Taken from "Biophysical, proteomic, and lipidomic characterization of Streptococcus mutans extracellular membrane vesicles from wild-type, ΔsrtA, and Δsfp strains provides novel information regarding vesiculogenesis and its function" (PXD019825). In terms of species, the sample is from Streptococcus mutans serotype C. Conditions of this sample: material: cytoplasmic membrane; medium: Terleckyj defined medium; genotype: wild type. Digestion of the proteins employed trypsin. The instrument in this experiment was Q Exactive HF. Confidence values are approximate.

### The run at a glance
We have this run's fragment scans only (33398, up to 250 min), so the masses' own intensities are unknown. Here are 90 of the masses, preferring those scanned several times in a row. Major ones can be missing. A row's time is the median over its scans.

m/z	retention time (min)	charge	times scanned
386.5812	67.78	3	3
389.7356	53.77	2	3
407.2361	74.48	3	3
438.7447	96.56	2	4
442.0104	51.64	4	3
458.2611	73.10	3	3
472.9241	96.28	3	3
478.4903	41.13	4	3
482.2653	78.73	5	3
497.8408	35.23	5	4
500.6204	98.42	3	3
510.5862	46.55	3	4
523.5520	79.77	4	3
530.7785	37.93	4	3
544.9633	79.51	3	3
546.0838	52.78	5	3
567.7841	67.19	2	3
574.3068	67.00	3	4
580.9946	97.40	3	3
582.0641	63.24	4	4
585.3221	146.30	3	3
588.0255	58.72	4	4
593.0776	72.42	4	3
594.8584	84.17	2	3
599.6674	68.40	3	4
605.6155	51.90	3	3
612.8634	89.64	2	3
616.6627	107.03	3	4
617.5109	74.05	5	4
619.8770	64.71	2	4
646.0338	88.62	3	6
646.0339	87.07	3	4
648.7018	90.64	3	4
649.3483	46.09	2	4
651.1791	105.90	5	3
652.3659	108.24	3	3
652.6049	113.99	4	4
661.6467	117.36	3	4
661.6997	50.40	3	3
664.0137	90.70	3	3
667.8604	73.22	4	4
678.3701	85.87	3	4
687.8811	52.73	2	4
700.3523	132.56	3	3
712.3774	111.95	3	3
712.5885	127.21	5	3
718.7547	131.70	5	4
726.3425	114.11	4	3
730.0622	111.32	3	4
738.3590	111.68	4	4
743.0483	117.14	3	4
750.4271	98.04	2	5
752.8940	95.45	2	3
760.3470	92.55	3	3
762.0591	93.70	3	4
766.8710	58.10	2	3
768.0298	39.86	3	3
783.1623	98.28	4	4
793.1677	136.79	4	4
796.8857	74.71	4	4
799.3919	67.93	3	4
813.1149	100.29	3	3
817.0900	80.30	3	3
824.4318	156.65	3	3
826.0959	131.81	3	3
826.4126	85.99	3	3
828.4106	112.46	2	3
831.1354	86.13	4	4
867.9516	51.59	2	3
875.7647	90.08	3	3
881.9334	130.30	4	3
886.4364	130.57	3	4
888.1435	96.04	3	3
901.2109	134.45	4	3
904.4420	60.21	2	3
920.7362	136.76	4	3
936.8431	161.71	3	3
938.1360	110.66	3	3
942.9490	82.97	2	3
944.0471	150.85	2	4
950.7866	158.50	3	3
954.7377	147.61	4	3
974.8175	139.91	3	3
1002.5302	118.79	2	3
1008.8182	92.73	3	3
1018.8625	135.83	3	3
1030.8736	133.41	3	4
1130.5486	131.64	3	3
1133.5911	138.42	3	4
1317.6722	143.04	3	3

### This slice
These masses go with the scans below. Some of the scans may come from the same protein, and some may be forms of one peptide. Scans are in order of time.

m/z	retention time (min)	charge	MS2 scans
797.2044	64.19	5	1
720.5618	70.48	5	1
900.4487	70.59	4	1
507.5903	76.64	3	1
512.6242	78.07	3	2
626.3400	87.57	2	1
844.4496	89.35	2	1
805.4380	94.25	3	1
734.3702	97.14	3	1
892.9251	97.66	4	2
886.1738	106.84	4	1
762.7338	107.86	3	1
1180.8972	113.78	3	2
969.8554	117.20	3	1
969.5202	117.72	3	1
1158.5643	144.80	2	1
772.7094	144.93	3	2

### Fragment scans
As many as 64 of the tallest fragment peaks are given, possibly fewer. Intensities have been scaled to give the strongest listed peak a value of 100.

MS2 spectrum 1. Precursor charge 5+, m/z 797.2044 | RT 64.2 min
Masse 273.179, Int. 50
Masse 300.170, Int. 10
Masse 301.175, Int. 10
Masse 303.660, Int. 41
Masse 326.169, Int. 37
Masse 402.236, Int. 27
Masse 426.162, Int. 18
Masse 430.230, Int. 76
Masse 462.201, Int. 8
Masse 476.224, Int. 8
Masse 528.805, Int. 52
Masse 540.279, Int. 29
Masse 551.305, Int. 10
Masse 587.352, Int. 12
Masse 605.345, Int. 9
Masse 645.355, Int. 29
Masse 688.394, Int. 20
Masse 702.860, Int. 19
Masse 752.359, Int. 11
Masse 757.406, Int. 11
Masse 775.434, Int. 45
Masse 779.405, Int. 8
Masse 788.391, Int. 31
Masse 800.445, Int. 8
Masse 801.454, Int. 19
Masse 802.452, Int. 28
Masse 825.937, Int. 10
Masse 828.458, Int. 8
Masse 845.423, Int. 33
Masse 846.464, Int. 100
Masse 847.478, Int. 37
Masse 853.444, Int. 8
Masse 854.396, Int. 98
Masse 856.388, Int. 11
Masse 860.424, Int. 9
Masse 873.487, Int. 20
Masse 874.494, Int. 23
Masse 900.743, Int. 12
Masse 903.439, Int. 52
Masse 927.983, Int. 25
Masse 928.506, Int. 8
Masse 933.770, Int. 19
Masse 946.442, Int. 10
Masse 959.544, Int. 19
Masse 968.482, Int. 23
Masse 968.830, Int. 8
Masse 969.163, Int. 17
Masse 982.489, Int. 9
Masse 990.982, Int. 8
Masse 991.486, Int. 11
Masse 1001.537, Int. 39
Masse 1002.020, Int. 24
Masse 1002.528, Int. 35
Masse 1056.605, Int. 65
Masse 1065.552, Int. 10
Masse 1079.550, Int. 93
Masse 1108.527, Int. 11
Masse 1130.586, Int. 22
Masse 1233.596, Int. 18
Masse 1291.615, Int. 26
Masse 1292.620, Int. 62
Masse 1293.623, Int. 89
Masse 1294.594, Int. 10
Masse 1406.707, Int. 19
Leading candidate: PENERVEPKPIDIGDYQFGFHDDVKPIASTGKGPTK [99%]
Peaks accounted for: y9 = 846.464, b7 = 854.396, b9 = 1079.550, y11 = 1056.605, b22(2+) = 1292.620, y11(2+) = 528.805, y8 = 775.434, y19(2+) = 1001.537, internal VEP = 326.169, b15(2+) = 845.423, b9(2+) = 540.279, b11(2+) = 645.355, y4 = 402.236, y18(2+) = 927.983, y27(3+) = 968.482, y7 = 688.394, y10 = 959.544, b12(2+) = 702.860, y6 = 587.352, y15(2+) = 757.406, b17(2+)+i = 991.486, y16(2+) = 825.937, y20(2+) = 1065.552, b17-NH3(2+) = 982.489, y9-H2O = 828.458, b14-NH3(2+) = 779.405, b17(2+) = 990.982, b8(2+) = 476.224

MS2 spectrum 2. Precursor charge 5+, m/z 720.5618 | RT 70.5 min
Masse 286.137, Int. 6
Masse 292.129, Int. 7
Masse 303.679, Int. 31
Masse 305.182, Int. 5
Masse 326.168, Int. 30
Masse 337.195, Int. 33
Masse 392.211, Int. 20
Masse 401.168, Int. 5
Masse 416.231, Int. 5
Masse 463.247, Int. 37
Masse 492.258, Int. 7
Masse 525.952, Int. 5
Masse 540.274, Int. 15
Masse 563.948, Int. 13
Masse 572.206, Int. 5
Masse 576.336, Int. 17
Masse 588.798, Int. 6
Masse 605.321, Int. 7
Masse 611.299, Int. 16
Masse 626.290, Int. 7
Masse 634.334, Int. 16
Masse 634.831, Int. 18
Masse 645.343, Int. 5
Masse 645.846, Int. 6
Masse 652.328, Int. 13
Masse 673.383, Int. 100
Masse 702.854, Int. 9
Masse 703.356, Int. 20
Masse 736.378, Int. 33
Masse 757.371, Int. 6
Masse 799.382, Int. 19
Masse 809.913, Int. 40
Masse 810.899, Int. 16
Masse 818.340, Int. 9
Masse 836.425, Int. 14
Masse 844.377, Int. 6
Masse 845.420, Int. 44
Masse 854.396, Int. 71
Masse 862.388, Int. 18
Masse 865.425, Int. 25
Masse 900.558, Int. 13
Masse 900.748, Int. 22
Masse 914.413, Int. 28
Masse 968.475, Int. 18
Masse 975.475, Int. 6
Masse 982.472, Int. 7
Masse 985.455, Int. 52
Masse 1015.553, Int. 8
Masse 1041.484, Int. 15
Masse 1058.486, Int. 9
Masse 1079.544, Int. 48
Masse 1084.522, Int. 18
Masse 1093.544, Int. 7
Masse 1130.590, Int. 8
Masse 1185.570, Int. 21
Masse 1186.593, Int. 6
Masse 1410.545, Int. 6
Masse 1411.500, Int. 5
Relative to scan 1, the neutral mass is about 383.21 Da lighter. The peaks in common include that scan's b7, b9, b9(2+), b11(2+), b12(2+) and b15(2+). Moved by the same mass: scan 1's y7 to 305.182 (y3 here), y8 to 392.211 (y4 here), y9 to 463.247 (y5 here), y10 to 576.336 (y6 here), y11 to 673.383 (y7 here).
Leading candidate: PENERVEPKPIDIGDYQFGFHDDVKPIASTGK [99%]
Peaks accounted for: y7 = 673.383, b7 = 854.396, b9 = 1079.544, b15(2+) = 845.420, y15(2+) = 809.913, y5 = 463.247, y14(2+) = 736.378, y7(2+) = 337.195, internal VEP = 326.168, y16-NH3(2+) = 865.425, y4 = 392.211, y12(2+)+i = 634.831, b19-NH3(2+) = 1084.522, y6 = 576.336, internal PIDIGD = 611.299, y12(2+) = 634.334, b9(2+) = 540.274, y19(2+) = 1041.484, b15-H2O(2+) = 836.425, b15(3+) = 563.948, y9 = 900.558, b12(2+) = 702.854, y11 = 1130.590, y10 = 1015.553, b17-NH3(2+) = 982.472, b5 = 626.290, internal YQ = 292.129, b10(2+) = 588.798, internal DIG = 286.137, b11(2+)+i = 645.846, b11(2+) = 645.343, y3 = 305.182

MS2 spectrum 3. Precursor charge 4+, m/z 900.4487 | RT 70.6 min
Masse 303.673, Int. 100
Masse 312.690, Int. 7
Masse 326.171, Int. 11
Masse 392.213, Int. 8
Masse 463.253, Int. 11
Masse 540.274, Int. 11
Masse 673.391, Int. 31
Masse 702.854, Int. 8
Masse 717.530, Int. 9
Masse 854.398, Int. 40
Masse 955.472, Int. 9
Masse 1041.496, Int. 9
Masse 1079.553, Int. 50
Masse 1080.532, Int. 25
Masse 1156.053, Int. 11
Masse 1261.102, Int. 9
Same neutral mass as scan 2, in a different charge state and at about the same time. Recurring here: scan 2's b7, b9, b9(2+), b12(2+), y4, y5, y7 and y19(2+).
Leading candidate: PENERVEPKPIDIGDYQFGFHDDVKPIASTGK [90%]
Peaks accounted for: b9 = 1079.553, b7 = 854.398, y7 = 673.391, y5 = 463.253, internal VEP = 326.171, b9(2+) = 540.274, y17(2+) = 955.472, y19(2+) = 1041.496, y4 = 392.213, b12(2+) = 702.854

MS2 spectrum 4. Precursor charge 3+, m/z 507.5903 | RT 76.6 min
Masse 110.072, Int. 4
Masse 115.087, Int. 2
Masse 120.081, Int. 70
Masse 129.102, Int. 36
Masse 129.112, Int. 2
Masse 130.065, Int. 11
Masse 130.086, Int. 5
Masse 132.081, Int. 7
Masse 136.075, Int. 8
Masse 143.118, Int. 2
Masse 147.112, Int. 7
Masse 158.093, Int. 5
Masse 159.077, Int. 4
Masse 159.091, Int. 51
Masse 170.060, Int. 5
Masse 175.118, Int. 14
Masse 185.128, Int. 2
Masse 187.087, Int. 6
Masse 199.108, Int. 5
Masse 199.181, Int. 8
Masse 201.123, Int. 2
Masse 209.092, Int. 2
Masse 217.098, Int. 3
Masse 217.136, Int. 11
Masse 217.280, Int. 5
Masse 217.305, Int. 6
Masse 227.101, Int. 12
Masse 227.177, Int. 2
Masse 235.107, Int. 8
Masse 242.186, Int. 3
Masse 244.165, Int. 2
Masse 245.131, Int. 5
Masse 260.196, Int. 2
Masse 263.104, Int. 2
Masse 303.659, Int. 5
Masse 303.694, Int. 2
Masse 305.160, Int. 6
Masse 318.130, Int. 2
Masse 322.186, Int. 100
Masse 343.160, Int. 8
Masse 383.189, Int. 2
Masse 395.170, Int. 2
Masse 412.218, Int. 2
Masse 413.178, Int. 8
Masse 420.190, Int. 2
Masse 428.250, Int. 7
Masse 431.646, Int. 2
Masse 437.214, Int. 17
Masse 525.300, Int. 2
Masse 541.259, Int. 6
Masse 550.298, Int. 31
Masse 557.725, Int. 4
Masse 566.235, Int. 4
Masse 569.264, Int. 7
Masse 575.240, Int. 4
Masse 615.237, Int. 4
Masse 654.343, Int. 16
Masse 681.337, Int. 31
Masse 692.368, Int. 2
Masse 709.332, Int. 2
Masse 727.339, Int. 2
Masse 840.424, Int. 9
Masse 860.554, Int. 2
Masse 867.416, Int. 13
Leading candidate: IKGEPEWMLDFR [99%]
Peaks accounted for: y2 = 322.186, imm F = 120.081, imm W = 159.091, y4 = 550.298, y5 = 681.337, y3 = 437.214, b6 = 654.343, y1 = 175.118, y6 = 867.416, internal EP = 227.101, internal ML-CO = 217.136, b7 = 840.424, internal DF-CO = 235.107, internal PEW = 413.178, b4 = 428.250, y2-NH3 = 305.160, y1-NH3 = 158.093, internal ML = 245.131, internal EP-CO = 199.108, b2 = 242.186, internal EP-H2O = 209.092, y3-NH3 = 420.190, internal KGEP = 412.218, imm R = 129.112, internal DF = 263.104, b5 = 525.300, internal PEW-H2O = 395.170

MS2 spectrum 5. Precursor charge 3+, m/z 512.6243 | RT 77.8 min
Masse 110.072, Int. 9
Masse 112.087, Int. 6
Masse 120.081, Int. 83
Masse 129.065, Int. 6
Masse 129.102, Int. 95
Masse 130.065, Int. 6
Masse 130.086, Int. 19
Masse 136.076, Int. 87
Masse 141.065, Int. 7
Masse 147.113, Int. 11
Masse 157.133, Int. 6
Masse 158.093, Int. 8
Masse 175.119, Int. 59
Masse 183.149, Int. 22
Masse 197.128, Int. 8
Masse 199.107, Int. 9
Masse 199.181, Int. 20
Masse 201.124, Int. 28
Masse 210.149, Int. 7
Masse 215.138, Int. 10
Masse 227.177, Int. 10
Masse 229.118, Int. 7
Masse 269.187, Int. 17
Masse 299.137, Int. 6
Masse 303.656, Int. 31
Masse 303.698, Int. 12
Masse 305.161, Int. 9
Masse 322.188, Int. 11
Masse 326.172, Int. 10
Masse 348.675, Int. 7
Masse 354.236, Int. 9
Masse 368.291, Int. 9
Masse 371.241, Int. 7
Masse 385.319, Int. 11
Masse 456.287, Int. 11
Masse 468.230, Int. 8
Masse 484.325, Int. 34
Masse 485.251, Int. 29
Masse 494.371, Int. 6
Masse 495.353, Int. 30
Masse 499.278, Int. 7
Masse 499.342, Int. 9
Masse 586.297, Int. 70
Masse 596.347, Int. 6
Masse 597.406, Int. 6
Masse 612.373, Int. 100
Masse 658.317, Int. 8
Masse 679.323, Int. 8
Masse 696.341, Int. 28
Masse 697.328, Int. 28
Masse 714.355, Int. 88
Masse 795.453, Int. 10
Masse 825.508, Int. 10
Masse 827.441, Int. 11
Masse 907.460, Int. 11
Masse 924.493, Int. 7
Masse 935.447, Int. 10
Leading candidate: GVKVDIPLQTYFR [99%]
Peaks accounted for: b6 = 612.373, a2 = 129.102, y5 = 714.355, imm Y = 136.076, imm F = 120.081, y4 = 586.297, y1 = 175.119, y3 = 485.251, y5-NH3 = 697.328, internal DI-CO = 201.124, y5-H2O = 696.341, y6 = 827.441, y2 = 322.188, y7-NH3 = 907.460, internal DIP = 326.172, y2-NH3 = 305.161, y3-NH3 = 468.230, y1-NH3 = 158.093, y5-H2O(2+) = 348.675, y7 = 924.493, internal DI = 229.118, imm R-NH3 = 112.087

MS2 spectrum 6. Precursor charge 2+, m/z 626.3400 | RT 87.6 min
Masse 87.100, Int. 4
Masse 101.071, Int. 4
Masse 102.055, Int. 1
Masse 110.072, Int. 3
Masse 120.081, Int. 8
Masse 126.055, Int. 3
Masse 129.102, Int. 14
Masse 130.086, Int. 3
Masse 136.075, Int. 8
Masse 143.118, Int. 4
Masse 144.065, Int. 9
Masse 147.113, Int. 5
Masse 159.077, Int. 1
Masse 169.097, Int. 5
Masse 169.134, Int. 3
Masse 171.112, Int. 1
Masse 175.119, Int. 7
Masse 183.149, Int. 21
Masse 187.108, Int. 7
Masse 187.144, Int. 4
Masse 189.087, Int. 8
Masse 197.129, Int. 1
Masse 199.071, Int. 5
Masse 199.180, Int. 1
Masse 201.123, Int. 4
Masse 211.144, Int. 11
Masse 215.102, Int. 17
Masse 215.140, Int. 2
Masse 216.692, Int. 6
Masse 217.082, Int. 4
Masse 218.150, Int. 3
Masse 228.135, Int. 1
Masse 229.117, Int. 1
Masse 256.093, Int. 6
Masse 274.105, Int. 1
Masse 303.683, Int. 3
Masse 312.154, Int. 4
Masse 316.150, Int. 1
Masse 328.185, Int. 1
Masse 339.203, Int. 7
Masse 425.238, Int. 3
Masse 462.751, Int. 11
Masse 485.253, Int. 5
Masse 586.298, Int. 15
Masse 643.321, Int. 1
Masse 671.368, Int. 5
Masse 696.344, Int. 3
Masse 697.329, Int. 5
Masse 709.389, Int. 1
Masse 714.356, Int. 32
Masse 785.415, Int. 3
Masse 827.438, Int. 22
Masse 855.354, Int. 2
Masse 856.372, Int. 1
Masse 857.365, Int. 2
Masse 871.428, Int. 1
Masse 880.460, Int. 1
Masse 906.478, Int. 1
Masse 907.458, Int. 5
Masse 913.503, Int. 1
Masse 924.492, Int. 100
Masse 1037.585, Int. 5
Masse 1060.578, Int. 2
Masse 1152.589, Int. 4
Relative to scan 5, the neutral mass is about 284.19 Da lighter. Shared peaks include that scan's y1, y3, y4, y5, y6 and y7. Shifted by that mass: that scan's b6 to 328.185 (b3 here).
Leading candidate: VDIPLQTYFR [99%]
Peaks accounted for: y7 = 924.492, y5 = 714.356, y6 = 827.438, internal IP-CO = 183.149, b2 = 215.102, y4 = 586.298, internal IP = 211.144, y7(2+) = 462.751, imm F = 120.081, imm Y = 136.075, y1 = 175.119, internal PLQ = 339.203, a2 = 187.108, y3 = 485.253, y8 = 1037.585, y5-NH3 = 697.329, y7-NH3 = 907.458, internal DI-CO = 201.123, imm Q = 101.071, y5-H2O = 696.344, b4 = 425.238, y7-H2O = 906.478, internal DI = 229.117, b3 = 328.185

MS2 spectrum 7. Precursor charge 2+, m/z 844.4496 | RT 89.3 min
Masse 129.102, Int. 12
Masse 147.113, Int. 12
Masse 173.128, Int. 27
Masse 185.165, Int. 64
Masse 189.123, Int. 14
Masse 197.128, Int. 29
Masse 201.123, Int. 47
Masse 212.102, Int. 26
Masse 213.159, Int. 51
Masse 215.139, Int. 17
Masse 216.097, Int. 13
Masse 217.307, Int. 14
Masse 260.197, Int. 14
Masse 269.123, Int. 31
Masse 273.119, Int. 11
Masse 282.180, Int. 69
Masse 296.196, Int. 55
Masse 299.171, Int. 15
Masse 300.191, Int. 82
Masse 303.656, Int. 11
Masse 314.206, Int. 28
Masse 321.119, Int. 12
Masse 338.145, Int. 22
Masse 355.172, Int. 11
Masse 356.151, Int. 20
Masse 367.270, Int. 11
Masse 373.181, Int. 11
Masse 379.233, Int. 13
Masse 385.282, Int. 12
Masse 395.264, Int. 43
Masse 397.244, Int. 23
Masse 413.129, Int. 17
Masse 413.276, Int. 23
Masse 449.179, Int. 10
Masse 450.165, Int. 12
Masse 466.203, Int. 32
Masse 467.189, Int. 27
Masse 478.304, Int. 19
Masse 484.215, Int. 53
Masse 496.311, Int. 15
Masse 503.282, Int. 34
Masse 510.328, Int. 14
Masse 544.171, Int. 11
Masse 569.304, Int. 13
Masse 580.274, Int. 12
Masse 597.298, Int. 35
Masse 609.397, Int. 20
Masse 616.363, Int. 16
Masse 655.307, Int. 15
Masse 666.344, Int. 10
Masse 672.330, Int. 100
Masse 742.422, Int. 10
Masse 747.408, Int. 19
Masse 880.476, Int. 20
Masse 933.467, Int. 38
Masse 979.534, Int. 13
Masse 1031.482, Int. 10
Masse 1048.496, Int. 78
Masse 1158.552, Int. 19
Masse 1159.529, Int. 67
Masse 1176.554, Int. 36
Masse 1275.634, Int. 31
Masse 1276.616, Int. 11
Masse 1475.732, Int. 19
Leading candidate: no peptide assigned

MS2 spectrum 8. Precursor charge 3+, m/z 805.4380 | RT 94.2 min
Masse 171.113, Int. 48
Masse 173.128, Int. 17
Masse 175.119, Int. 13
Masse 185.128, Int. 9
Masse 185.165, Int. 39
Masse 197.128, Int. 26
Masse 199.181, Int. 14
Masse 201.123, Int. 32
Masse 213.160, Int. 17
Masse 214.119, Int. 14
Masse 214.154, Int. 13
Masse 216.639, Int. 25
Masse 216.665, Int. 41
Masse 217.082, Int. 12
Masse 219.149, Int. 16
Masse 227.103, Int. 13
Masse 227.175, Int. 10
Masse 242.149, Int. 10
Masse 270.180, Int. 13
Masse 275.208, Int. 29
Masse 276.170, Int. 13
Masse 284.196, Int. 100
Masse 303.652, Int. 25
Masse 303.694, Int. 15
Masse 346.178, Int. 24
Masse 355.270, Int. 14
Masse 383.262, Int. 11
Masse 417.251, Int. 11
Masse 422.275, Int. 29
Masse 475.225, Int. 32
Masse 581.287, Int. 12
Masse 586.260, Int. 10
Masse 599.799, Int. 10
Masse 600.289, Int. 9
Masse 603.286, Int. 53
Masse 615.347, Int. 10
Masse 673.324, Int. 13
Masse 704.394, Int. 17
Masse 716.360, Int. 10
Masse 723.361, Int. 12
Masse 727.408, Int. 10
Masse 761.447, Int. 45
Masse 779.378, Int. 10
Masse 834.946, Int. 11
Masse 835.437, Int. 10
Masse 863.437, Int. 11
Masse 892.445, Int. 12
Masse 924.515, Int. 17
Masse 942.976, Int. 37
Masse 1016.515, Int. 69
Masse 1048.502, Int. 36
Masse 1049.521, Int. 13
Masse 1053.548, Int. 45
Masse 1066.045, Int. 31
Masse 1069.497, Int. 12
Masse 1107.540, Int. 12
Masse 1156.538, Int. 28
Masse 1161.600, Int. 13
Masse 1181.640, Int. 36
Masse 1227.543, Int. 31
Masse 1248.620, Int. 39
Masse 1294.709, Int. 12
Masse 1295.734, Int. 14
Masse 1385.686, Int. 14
Leading candidate: LGIVFTDTDSALKEYPELFKK [90%]
Peaks accounted for: b3 = 284.196, y17(2+) = 1016.515, b2 = 171.113, y8 = 1053.548, y6 = 761.447, y16(2+) = 942.976, y9 = 1181.640, y18(2+) = 1066.045, y3 = 422.275, y2 = 275.208, y7 = 924.515, a4 = 355.270, internal GIV = 270.180, b10 = 1049.521, y15(2+) = 892.445, internal GIVF = 417.251, b4 = 383.262, y14(2+) = 834.946, internal PELFK = 615.347

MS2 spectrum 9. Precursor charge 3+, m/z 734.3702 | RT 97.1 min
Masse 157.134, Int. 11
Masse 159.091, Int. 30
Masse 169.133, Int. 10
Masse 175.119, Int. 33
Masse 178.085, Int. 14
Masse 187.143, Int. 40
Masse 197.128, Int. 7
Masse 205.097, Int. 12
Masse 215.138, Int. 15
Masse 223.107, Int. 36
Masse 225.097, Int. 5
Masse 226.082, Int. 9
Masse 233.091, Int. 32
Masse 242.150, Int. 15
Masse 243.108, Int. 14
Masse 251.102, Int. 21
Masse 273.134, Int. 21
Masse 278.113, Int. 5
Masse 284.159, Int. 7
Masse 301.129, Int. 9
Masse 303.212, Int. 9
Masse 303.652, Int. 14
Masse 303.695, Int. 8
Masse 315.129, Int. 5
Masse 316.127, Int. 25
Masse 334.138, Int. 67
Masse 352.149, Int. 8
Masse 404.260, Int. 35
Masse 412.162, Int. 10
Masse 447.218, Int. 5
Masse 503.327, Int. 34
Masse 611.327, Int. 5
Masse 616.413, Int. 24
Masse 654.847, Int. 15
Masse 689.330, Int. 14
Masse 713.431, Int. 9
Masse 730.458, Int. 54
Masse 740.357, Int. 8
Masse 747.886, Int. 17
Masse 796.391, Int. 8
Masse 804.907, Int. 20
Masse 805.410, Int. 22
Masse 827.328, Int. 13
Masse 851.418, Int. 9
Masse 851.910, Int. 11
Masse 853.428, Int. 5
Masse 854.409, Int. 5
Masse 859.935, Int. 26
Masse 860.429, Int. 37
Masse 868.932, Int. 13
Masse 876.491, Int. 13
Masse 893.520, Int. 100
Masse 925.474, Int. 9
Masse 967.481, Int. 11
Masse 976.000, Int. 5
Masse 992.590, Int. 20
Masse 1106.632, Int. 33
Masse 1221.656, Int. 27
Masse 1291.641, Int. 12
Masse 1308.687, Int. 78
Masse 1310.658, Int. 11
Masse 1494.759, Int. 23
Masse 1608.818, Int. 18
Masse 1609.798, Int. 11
Leading candidate: YSTIQNWSDNVYNLVTKR [99%]
Peaks accounted for: y7 = 893.520, y11 = 1308.687, b3-H2O = 334.138, y6 = 730.458, internal TI-CO = 187.143, y14-NH3(2+) = 860.429, a2 = 223.107, y3 = 404.260, y4 = 503.327, y1 = 175.119, y9 = 1106.632, b2-H2O = 233.091, imm W = 159.091, y10 = 1221.656, y14-H2O(2+) = 859.935, y5 = 616.413, y12 = 1494.759, y13(2+)+i = 805.410, b2 = 251.102, internal NW-CO = 273.134, y13(2+) = 804.907, y8 = 992.590, y13 = 1608.818, y12(2+) = 747.886, internal IQ = 242.150, y11(2+) = 654.847, internal TI = 215.138, internal QN = 243.108, b6-H2O = 689.330, y7-NH3 = 876.491, y14(2+) = 868.932, y16-NH3(2+) = 967.481, y2 = 303.212, y15(2+) = 925.474, internal NW = 301.129, y6-NH3 = 713.431, b3 = 352.149, y13-NH3(2+) = 796.391, internal TI-H2O = 197.128, y10(2+) = 611.327, b4-H2O = 447.218, internal YN = 278.113, y16(2+) = 976.000

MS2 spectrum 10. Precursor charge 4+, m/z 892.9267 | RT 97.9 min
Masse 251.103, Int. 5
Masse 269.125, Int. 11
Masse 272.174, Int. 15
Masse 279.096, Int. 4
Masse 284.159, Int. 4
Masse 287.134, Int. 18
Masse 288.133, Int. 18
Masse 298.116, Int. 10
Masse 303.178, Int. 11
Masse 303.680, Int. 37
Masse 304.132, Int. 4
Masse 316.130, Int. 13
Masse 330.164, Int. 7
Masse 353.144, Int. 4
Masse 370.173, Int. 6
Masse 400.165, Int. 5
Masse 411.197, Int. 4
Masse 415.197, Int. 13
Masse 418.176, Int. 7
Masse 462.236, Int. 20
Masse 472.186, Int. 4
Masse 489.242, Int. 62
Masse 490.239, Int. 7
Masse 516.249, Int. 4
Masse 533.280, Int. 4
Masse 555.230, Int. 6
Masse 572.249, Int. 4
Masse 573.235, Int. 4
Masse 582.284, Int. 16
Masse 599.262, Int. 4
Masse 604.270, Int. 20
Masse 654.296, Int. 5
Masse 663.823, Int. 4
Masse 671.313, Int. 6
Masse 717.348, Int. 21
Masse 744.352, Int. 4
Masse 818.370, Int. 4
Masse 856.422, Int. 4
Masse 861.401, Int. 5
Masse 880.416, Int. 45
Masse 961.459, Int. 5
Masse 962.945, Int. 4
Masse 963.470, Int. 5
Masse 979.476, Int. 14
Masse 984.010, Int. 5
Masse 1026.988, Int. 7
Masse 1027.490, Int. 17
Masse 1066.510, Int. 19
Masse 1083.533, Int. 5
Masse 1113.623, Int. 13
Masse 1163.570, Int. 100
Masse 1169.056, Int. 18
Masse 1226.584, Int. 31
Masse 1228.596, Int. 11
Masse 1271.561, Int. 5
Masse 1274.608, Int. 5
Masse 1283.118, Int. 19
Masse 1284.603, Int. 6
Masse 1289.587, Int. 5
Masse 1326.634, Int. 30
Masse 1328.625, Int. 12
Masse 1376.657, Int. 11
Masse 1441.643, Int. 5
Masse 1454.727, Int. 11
Leading candidate: AMTNATVEWIDGNLGAHTTMKYPSVYLDGEGAR [99%]
Peaks accounted for: y11 = 1163.570, y5 = 489.242, y8 = 880.416, y23(2+) = 1226.584, y12 = 1326.634, y7 = 717.348, y6 = 604.270, internal TTMK = 462.236, y24(2+) = 1283.118, y10 = 1066.510, internal EW-CO = 288.133, internal TNA = 287.134, y22(2+) = 1169.056, b28(3+) = 1027.490, y11(2+) = 582.284, y9 = 979.476, y4-NH3 = 415.197, internal EW = 316.130, internal TNA-H2O = 269.125, y3 = 303.178, y13 = 1454.727, internal EW-H2O = 298.116, internal TVE = 330.164, y19(2+) = 1026.988, y9(2+) = 490.239, b4 = 418.176, b7-H2O = 671.313, b12-H2O = 1271.561, y24-NH3(2+) = 1274.608, y20(2+) = 1083.533, b4-H2O = 400.165, b12 = 1289.587, b6-H2O = 572.249, y12(2+) = 663.823, internal TVEW = 516.249, b8 = 818.370, b5-NH3 = 472.186, b3 = 304.132, b6-NH3 = 573.235, internal PSV = 284.159, internal AHTT = 411.197

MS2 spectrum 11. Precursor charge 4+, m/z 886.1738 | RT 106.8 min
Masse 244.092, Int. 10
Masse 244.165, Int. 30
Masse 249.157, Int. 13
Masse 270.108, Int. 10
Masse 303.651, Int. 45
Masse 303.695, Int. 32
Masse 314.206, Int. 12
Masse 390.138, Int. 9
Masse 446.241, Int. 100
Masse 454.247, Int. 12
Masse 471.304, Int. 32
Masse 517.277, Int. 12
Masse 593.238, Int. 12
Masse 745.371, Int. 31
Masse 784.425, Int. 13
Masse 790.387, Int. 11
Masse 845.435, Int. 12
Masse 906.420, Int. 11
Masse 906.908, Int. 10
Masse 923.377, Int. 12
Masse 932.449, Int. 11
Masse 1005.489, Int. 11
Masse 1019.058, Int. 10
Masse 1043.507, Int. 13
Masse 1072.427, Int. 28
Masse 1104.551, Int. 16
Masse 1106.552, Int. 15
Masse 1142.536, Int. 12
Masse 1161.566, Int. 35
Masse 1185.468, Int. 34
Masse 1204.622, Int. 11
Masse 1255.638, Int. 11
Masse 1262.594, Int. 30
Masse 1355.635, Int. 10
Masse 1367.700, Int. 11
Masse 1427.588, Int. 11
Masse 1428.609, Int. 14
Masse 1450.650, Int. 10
Leading candidate: MPMQEWGPDLTGIDFDDIIYYQ[+0.9840]KPTDKPAR [55%]; else other [45%]
Peaks accounted for: y4 = 471.304, b9 = 1072.427, y7 = 784.425, y17(2+) = 1043.507, y10 = 1204.622, y11 = 1367.700

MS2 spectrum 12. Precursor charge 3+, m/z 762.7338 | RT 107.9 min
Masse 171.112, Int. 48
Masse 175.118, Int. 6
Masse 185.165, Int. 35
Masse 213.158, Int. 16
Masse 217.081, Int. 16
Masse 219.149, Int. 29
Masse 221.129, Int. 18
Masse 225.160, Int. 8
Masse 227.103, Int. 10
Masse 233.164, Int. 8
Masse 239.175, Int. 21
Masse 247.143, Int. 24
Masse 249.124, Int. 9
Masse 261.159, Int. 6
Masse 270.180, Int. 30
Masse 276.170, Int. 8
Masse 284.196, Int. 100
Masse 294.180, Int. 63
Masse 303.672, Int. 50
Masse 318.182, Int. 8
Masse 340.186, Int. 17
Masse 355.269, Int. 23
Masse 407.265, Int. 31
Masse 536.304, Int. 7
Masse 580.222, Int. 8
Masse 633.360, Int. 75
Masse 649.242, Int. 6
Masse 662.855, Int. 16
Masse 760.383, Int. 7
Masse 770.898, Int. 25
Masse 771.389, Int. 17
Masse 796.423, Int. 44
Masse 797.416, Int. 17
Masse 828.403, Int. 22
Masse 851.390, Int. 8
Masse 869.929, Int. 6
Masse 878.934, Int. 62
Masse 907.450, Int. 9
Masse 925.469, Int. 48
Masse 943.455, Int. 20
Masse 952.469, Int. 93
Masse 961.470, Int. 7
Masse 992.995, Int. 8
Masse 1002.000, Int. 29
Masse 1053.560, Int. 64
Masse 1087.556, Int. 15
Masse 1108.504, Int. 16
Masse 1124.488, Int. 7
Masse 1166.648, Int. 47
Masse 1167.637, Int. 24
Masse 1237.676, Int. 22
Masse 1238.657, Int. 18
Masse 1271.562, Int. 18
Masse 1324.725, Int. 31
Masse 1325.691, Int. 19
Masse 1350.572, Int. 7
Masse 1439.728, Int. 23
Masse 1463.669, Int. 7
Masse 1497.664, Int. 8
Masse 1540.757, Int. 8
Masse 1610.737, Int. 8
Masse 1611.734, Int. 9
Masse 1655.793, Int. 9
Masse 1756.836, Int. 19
Against scan 8, the neutral mass is about 128.11 Da lighter. The peaks in common include that scan's b2 and b3. Shifted by that mass, divided by the ion's charge: that scan's y14(2+) to 770.898 (y13(2+) here), y15(2+) to 828.403 (y14(2+) here), y16(2+) to 878.934 (y15(2+) here), y17(2+) to 952.469 (y16(2+) here), y18(2+) to 1002.000 (y17(2+) here).
Leading candidate: LGIVFTDTDSALKEYPELFK [99%]
Peaks accounted for: b3 = 284.196, y16(2+) = 952.469, y5 = 633.360, y8 = 1053.560, y2 = 294.180, y15(2+) = 878.934, b2 = 171.112, y7 = 925.469, y9 = 1166.648, y6 = 796.423, internal IV-CO = 185.165, y11 = 1324.725, y3 = 407.265, internal GIV = 270.180, internal VF-CO = 219.149, y17(2+) = 1002.000, y13(2+) = 770.898, internal VF = 247.143, y12 = 1439.728, y10 = 1237.676, y14(2+) = 828.403, y16-H2O(2+) = 943.455, y15 = 1756.836, internal FT-CO = 221.129, internal PEL = 340.186, internal TD = 217.081, internal IV = 213.158, y11(2+) = 662.855, internal PE = 227.103, y14 = 1655.793, y7-H2O = 907.450, internal FT = 249.124, internal LF-CO = 233.164, y17-H2O(2+) = 992.995, y2-H2O = 276.170, y4 = 536.304, internal LF = 261.159, y15-H2O(2+) = 869.929

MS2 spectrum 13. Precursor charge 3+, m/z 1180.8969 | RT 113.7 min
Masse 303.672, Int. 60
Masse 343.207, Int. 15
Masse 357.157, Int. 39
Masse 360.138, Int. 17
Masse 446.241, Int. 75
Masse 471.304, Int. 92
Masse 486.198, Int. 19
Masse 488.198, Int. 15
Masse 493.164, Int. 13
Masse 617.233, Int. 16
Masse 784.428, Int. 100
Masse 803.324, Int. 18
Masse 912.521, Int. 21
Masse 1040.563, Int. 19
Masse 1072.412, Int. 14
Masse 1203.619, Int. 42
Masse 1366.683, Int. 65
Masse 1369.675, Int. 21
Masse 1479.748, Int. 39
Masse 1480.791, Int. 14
Leading candidate: MPMQEWGPDLTGIDFDDIIYYQKPTDKPAR [90%]
Peaks accounted for: y7 = 784.428, y4 = 471.304, y11 = 1366.683, y10 = 1203.619, internal PMQ = 357.157, y24(2+) = 1369.675, y8 = 912.521, y9 = 1040.563, internal PMQE = 486.198, b6 = 803.324, b3 = 360.138, b5 = 617.233, b4 = 488.198, y3 = 343.207, b9 = 1072.412

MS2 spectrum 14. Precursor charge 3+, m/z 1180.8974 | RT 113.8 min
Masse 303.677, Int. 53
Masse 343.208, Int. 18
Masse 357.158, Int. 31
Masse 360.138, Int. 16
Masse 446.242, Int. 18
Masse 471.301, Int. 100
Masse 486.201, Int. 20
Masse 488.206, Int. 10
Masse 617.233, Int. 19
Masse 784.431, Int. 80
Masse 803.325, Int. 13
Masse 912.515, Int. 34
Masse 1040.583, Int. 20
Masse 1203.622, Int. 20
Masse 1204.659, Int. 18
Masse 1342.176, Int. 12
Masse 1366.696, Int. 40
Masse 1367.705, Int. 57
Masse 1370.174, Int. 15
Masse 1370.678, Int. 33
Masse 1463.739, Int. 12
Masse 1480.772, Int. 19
The same precursor as scan 13 and at about the same time. The peaks in common include that scan's b5, b6, y3, y4, y7, y8, y9 and y11.
Leading candidate: MPMQEWGPDLTGIDFDDIIYYQKPTDKPAR [90%]
Peaks accounted for: y4 = 471.301, y7 = 784.431, y11+i = 1367.705, y11 = 1366.696, y8 = 912.515, internal PMQ = 357.158, internal PMQE = 486.201, y9 = 1040.583, b5 = 617.233, y3 = 343.208, b3 = 360.138, b6 = 803.325, b4 = 488.206

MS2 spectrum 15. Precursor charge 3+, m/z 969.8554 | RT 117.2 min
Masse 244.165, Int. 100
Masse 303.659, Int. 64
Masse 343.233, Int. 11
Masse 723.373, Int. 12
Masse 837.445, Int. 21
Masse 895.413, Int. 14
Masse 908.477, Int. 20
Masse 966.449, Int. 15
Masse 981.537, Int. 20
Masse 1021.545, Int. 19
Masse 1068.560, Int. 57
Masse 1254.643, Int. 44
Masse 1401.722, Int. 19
Leading candidate: LVPPTDNKLAALNSAFWSGGTFIYVPK at M+1 [85%]; else other [15%]
Peaks accounted for: y2 = 244.165, y10 = 1068.560, y11 = 1254.643, y9 = 981.537, y12 = 1401.722, y19(2+) = 1021.545, y3 = 343.233

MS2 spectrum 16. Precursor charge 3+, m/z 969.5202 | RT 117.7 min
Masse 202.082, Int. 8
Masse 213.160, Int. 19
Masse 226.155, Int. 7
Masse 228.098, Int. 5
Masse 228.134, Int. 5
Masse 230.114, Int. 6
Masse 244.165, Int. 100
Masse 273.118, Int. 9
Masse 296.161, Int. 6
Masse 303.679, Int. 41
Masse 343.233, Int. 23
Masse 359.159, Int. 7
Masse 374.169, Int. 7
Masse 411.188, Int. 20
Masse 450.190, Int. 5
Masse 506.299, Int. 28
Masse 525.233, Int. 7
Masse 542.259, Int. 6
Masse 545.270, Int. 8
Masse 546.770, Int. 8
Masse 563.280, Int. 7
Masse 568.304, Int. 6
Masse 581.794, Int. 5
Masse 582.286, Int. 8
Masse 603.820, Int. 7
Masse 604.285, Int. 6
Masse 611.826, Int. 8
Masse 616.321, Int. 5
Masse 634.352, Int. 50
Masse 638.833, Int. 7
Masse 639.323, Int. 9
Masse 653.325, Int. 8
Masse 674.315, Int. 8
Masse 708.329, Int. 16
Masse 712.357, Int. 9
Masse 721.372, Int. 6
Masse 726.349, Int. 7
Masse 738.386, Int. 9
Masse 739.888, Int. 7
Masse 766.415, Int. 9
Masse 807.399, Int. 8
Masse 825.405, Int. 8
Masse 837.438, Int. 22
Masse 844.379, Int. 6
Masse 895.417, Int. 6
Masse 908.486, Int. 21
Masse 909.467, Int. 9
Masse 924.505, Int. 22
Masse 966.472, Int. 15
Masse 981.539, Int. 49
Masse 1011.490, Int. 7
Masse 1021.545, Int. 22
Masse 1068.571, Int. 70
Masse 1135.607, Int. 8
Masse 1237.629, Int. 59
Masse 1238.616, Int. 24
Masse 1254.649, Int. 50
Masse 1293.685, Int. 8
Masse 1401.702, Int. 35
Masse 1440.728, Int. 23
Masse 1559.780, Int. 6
Leading candidate: LVPPTDNKLAALNSAFWSGGTFIYVPK [90%]
Peaks accounted for: y2 = 244.165, y10 = 1068.571, y11-NH3 = 1237.629, y11 = 1254.649, y9 = 981.539, y12 = 1401.702, y4 = 506.299, y3 = 343.233, y19(2+) = 1021.545, y8 = 924.505, internal PPTD = 411.188, b2 = 213.160, internal NSA = 273.118, internal NS = 202.082, internal PPTDNK = 653.325, y2-H2O = 226.155, internal PPTDN = 525.233, y14 = 1559.780, internal PPT = 296.161, internal LN = 228.134

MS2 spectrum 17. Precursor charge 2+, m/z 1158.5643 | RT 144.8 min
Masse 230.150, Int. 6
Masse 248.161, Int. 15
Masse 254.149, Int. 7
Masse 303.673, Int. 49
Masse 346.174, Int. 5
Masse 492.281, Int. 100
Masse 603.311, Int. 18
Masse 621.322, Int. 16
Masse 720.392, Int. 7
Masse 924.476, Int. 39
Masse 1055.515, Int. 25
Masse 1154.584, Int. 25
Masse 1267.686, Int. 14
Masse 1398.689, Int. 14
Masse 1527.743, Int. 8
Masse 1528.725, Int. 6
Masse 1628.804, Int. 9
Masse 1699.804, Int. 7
Leading candidate: GLTESEATEMIVMGFVEPFTK [99%]
Peaks accounted for: y4 = 492.281, y8 = 924.476, y10 = 1154.584, y9 = 1055.515, y5-H2O = 603.311, y5 = 621.322, y2 = 248.161, y11 = 1267.686, y12 = 1398.689, y14 = 1628.804, y13 = 1527.743, y6 = 720.392, b3-H2O = 254.149, y2-H2O = 230.150, internal PFT = 346.174

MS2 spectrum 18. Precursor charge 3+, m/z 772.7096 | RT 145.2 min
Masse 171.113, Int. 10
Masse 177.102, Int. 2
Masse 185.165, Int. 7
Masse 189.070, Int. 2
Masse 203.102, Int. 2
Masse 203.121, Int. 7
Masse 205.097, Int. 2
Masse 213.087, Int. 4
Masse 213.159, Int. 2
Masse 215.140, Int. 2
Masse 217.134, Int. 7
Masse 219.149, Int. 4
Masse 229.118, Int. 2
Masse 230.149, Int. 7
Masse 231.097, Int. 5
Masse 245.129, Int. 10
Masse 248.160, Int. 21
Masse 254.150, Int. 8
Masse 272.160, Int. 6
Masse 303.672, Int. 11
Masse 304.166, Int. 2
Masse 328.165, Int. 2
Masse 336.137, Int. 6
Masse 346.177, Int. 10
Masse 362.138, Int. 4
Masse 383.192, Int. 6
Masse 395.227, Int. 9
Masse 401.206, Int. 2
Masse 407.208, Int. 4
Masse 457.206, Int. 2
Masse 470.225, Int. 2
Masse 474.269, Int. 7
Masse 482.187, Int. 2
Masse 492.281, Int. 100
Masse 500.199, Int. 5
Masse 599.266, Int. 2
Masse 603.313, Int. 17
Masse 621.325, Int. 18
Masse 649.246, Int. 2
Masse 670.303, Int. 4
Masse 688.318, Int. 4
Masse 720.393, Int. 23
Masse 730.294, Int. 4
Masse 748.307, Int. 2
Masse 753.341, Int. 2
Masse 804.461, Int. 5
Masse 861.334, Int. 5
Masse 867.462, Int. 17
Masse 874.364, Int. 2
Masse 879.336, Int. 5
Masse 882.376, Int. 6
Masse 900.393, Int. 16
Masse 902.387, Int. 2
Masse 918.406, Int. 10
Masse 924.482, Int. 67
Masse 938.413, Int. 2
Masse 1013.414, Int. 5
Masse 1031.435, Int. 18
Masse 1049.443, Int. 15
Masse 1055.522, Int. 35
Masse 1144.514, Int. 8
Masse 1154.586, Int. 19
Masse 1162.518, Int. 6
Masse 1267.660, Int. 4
The same neutral mass as scan 17, at another charge and at about the same time. Recurring here: scan 17's y2, y4, y5, y6, y8, y9 and y10.
Leading candidate: GLTESEATEMIVMGFVEPFTK [99%]
Peaks accounted for: y4 = 492.281, y8 = 924.482, y9 = 1055.522, y6 = 720.393, y2 = 248.160, y10 = 1154.586, y5 = 621.325, b10-H2O = 1031.435, y7 = 867.462, y5-H2O = 603.313, b9-H2O = 900.393, b10 = 1049.443, b2 = 171.113, internal PF = 245.129, b9 = 918.406, internal PFT = 346.177, y3 = 395.227, b11-H2O = 1144.514, b3-H2O = 254.150, internal PF-CO = 217.134, y2-H2O = 230.149, y4-H2O = 474.269, internal IV-CO = 185.165, internal MGF = 336.137, b4-H2O = 383.192, b3 = 272.160, b11 = 1162.518, internal TE = 231.097, b7 = 688.318, internal TE-H2O = 213.087, b7-H2O = 670.303, internal TEM = 362.138, internal GF-CO = 177.102, internal MG = 189.070, internal VE = 229.118, b6-H2O = 599.266, internal GFV = 304.166, internal LT = 215.140, internal PFT-H2O = 328.165, b4 = 401.206, b5-H2O = 470.225, internal GF = 205.097, internal IV = 213.159, internal TE-CO = 203.102

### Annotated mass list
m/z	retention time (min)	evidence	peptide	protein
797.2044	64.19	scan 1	PENERVEPKPIDIGDYQFGFHDDVKPIASTGKGPTK	sufB
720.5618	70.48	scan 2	PENERVEPKPIDIGDYQFGFHDDVKPIASTGK	sufB
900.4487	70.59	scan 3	PENERVEPKPIDIGDYQFGFHDDVKPIASTGK	sufB
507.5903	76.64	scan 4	IKGEPEWMLDFR	sufB
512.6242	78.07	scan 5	GVKVDIPLQTYFR	sufB
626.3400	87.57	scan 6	VDIPLQTYFR	sufB
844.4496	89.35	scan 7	unlabelled	-
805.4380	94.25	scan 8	LGIVFTDTDSALKEYPELFKK	sufB
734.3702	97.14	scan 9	YSTIQNWSDNVYNLVTKR	sufB
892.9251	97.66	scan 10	AMTNATVEWIDGNLGAHTTMKYPSVYLDGEGAR	sufB
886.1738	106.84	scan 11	MPMQEWGPDLTGIDFDDIIYYQ[+0.9840]KPTDKPAR (uncertain)	sufB, if the peptide is right
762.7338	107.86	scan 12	LGIVFTDTDSALKEYPELFK	sufB
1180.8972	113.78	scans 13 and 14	MPMQEWGPDLTGIDFDDIIYYQKPTDKPAR	sufB
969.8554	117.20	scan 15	LVPPTDNKLAALNSAFWSGGTFIYVPK at M+1	sufB
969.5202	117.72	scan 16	LVPPTDNKLAALNSAFWSGGTFIYVPK	sufB
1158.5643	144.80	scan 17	GLTESEATEMIVMGFVEPFTK	sufB
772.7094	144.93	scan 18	GLTESEATEMIVMGFVEPFTK	sufB

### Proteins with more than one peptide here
- Scans 1, 2, 3, 4, 5, 6, 8, 9, 10, 12, 13, 14, 15, 16, 17 and 18: 12 peptides of Fe-S cluster assembly protein SufB (sufB, A0AAX1K1K6). These scans cover residues 2-37, 46-57, 67-96, 145-165, 170-209, 264-281, 284-316 and 428-448 of its 471 residues. Scan 11 may belong here too.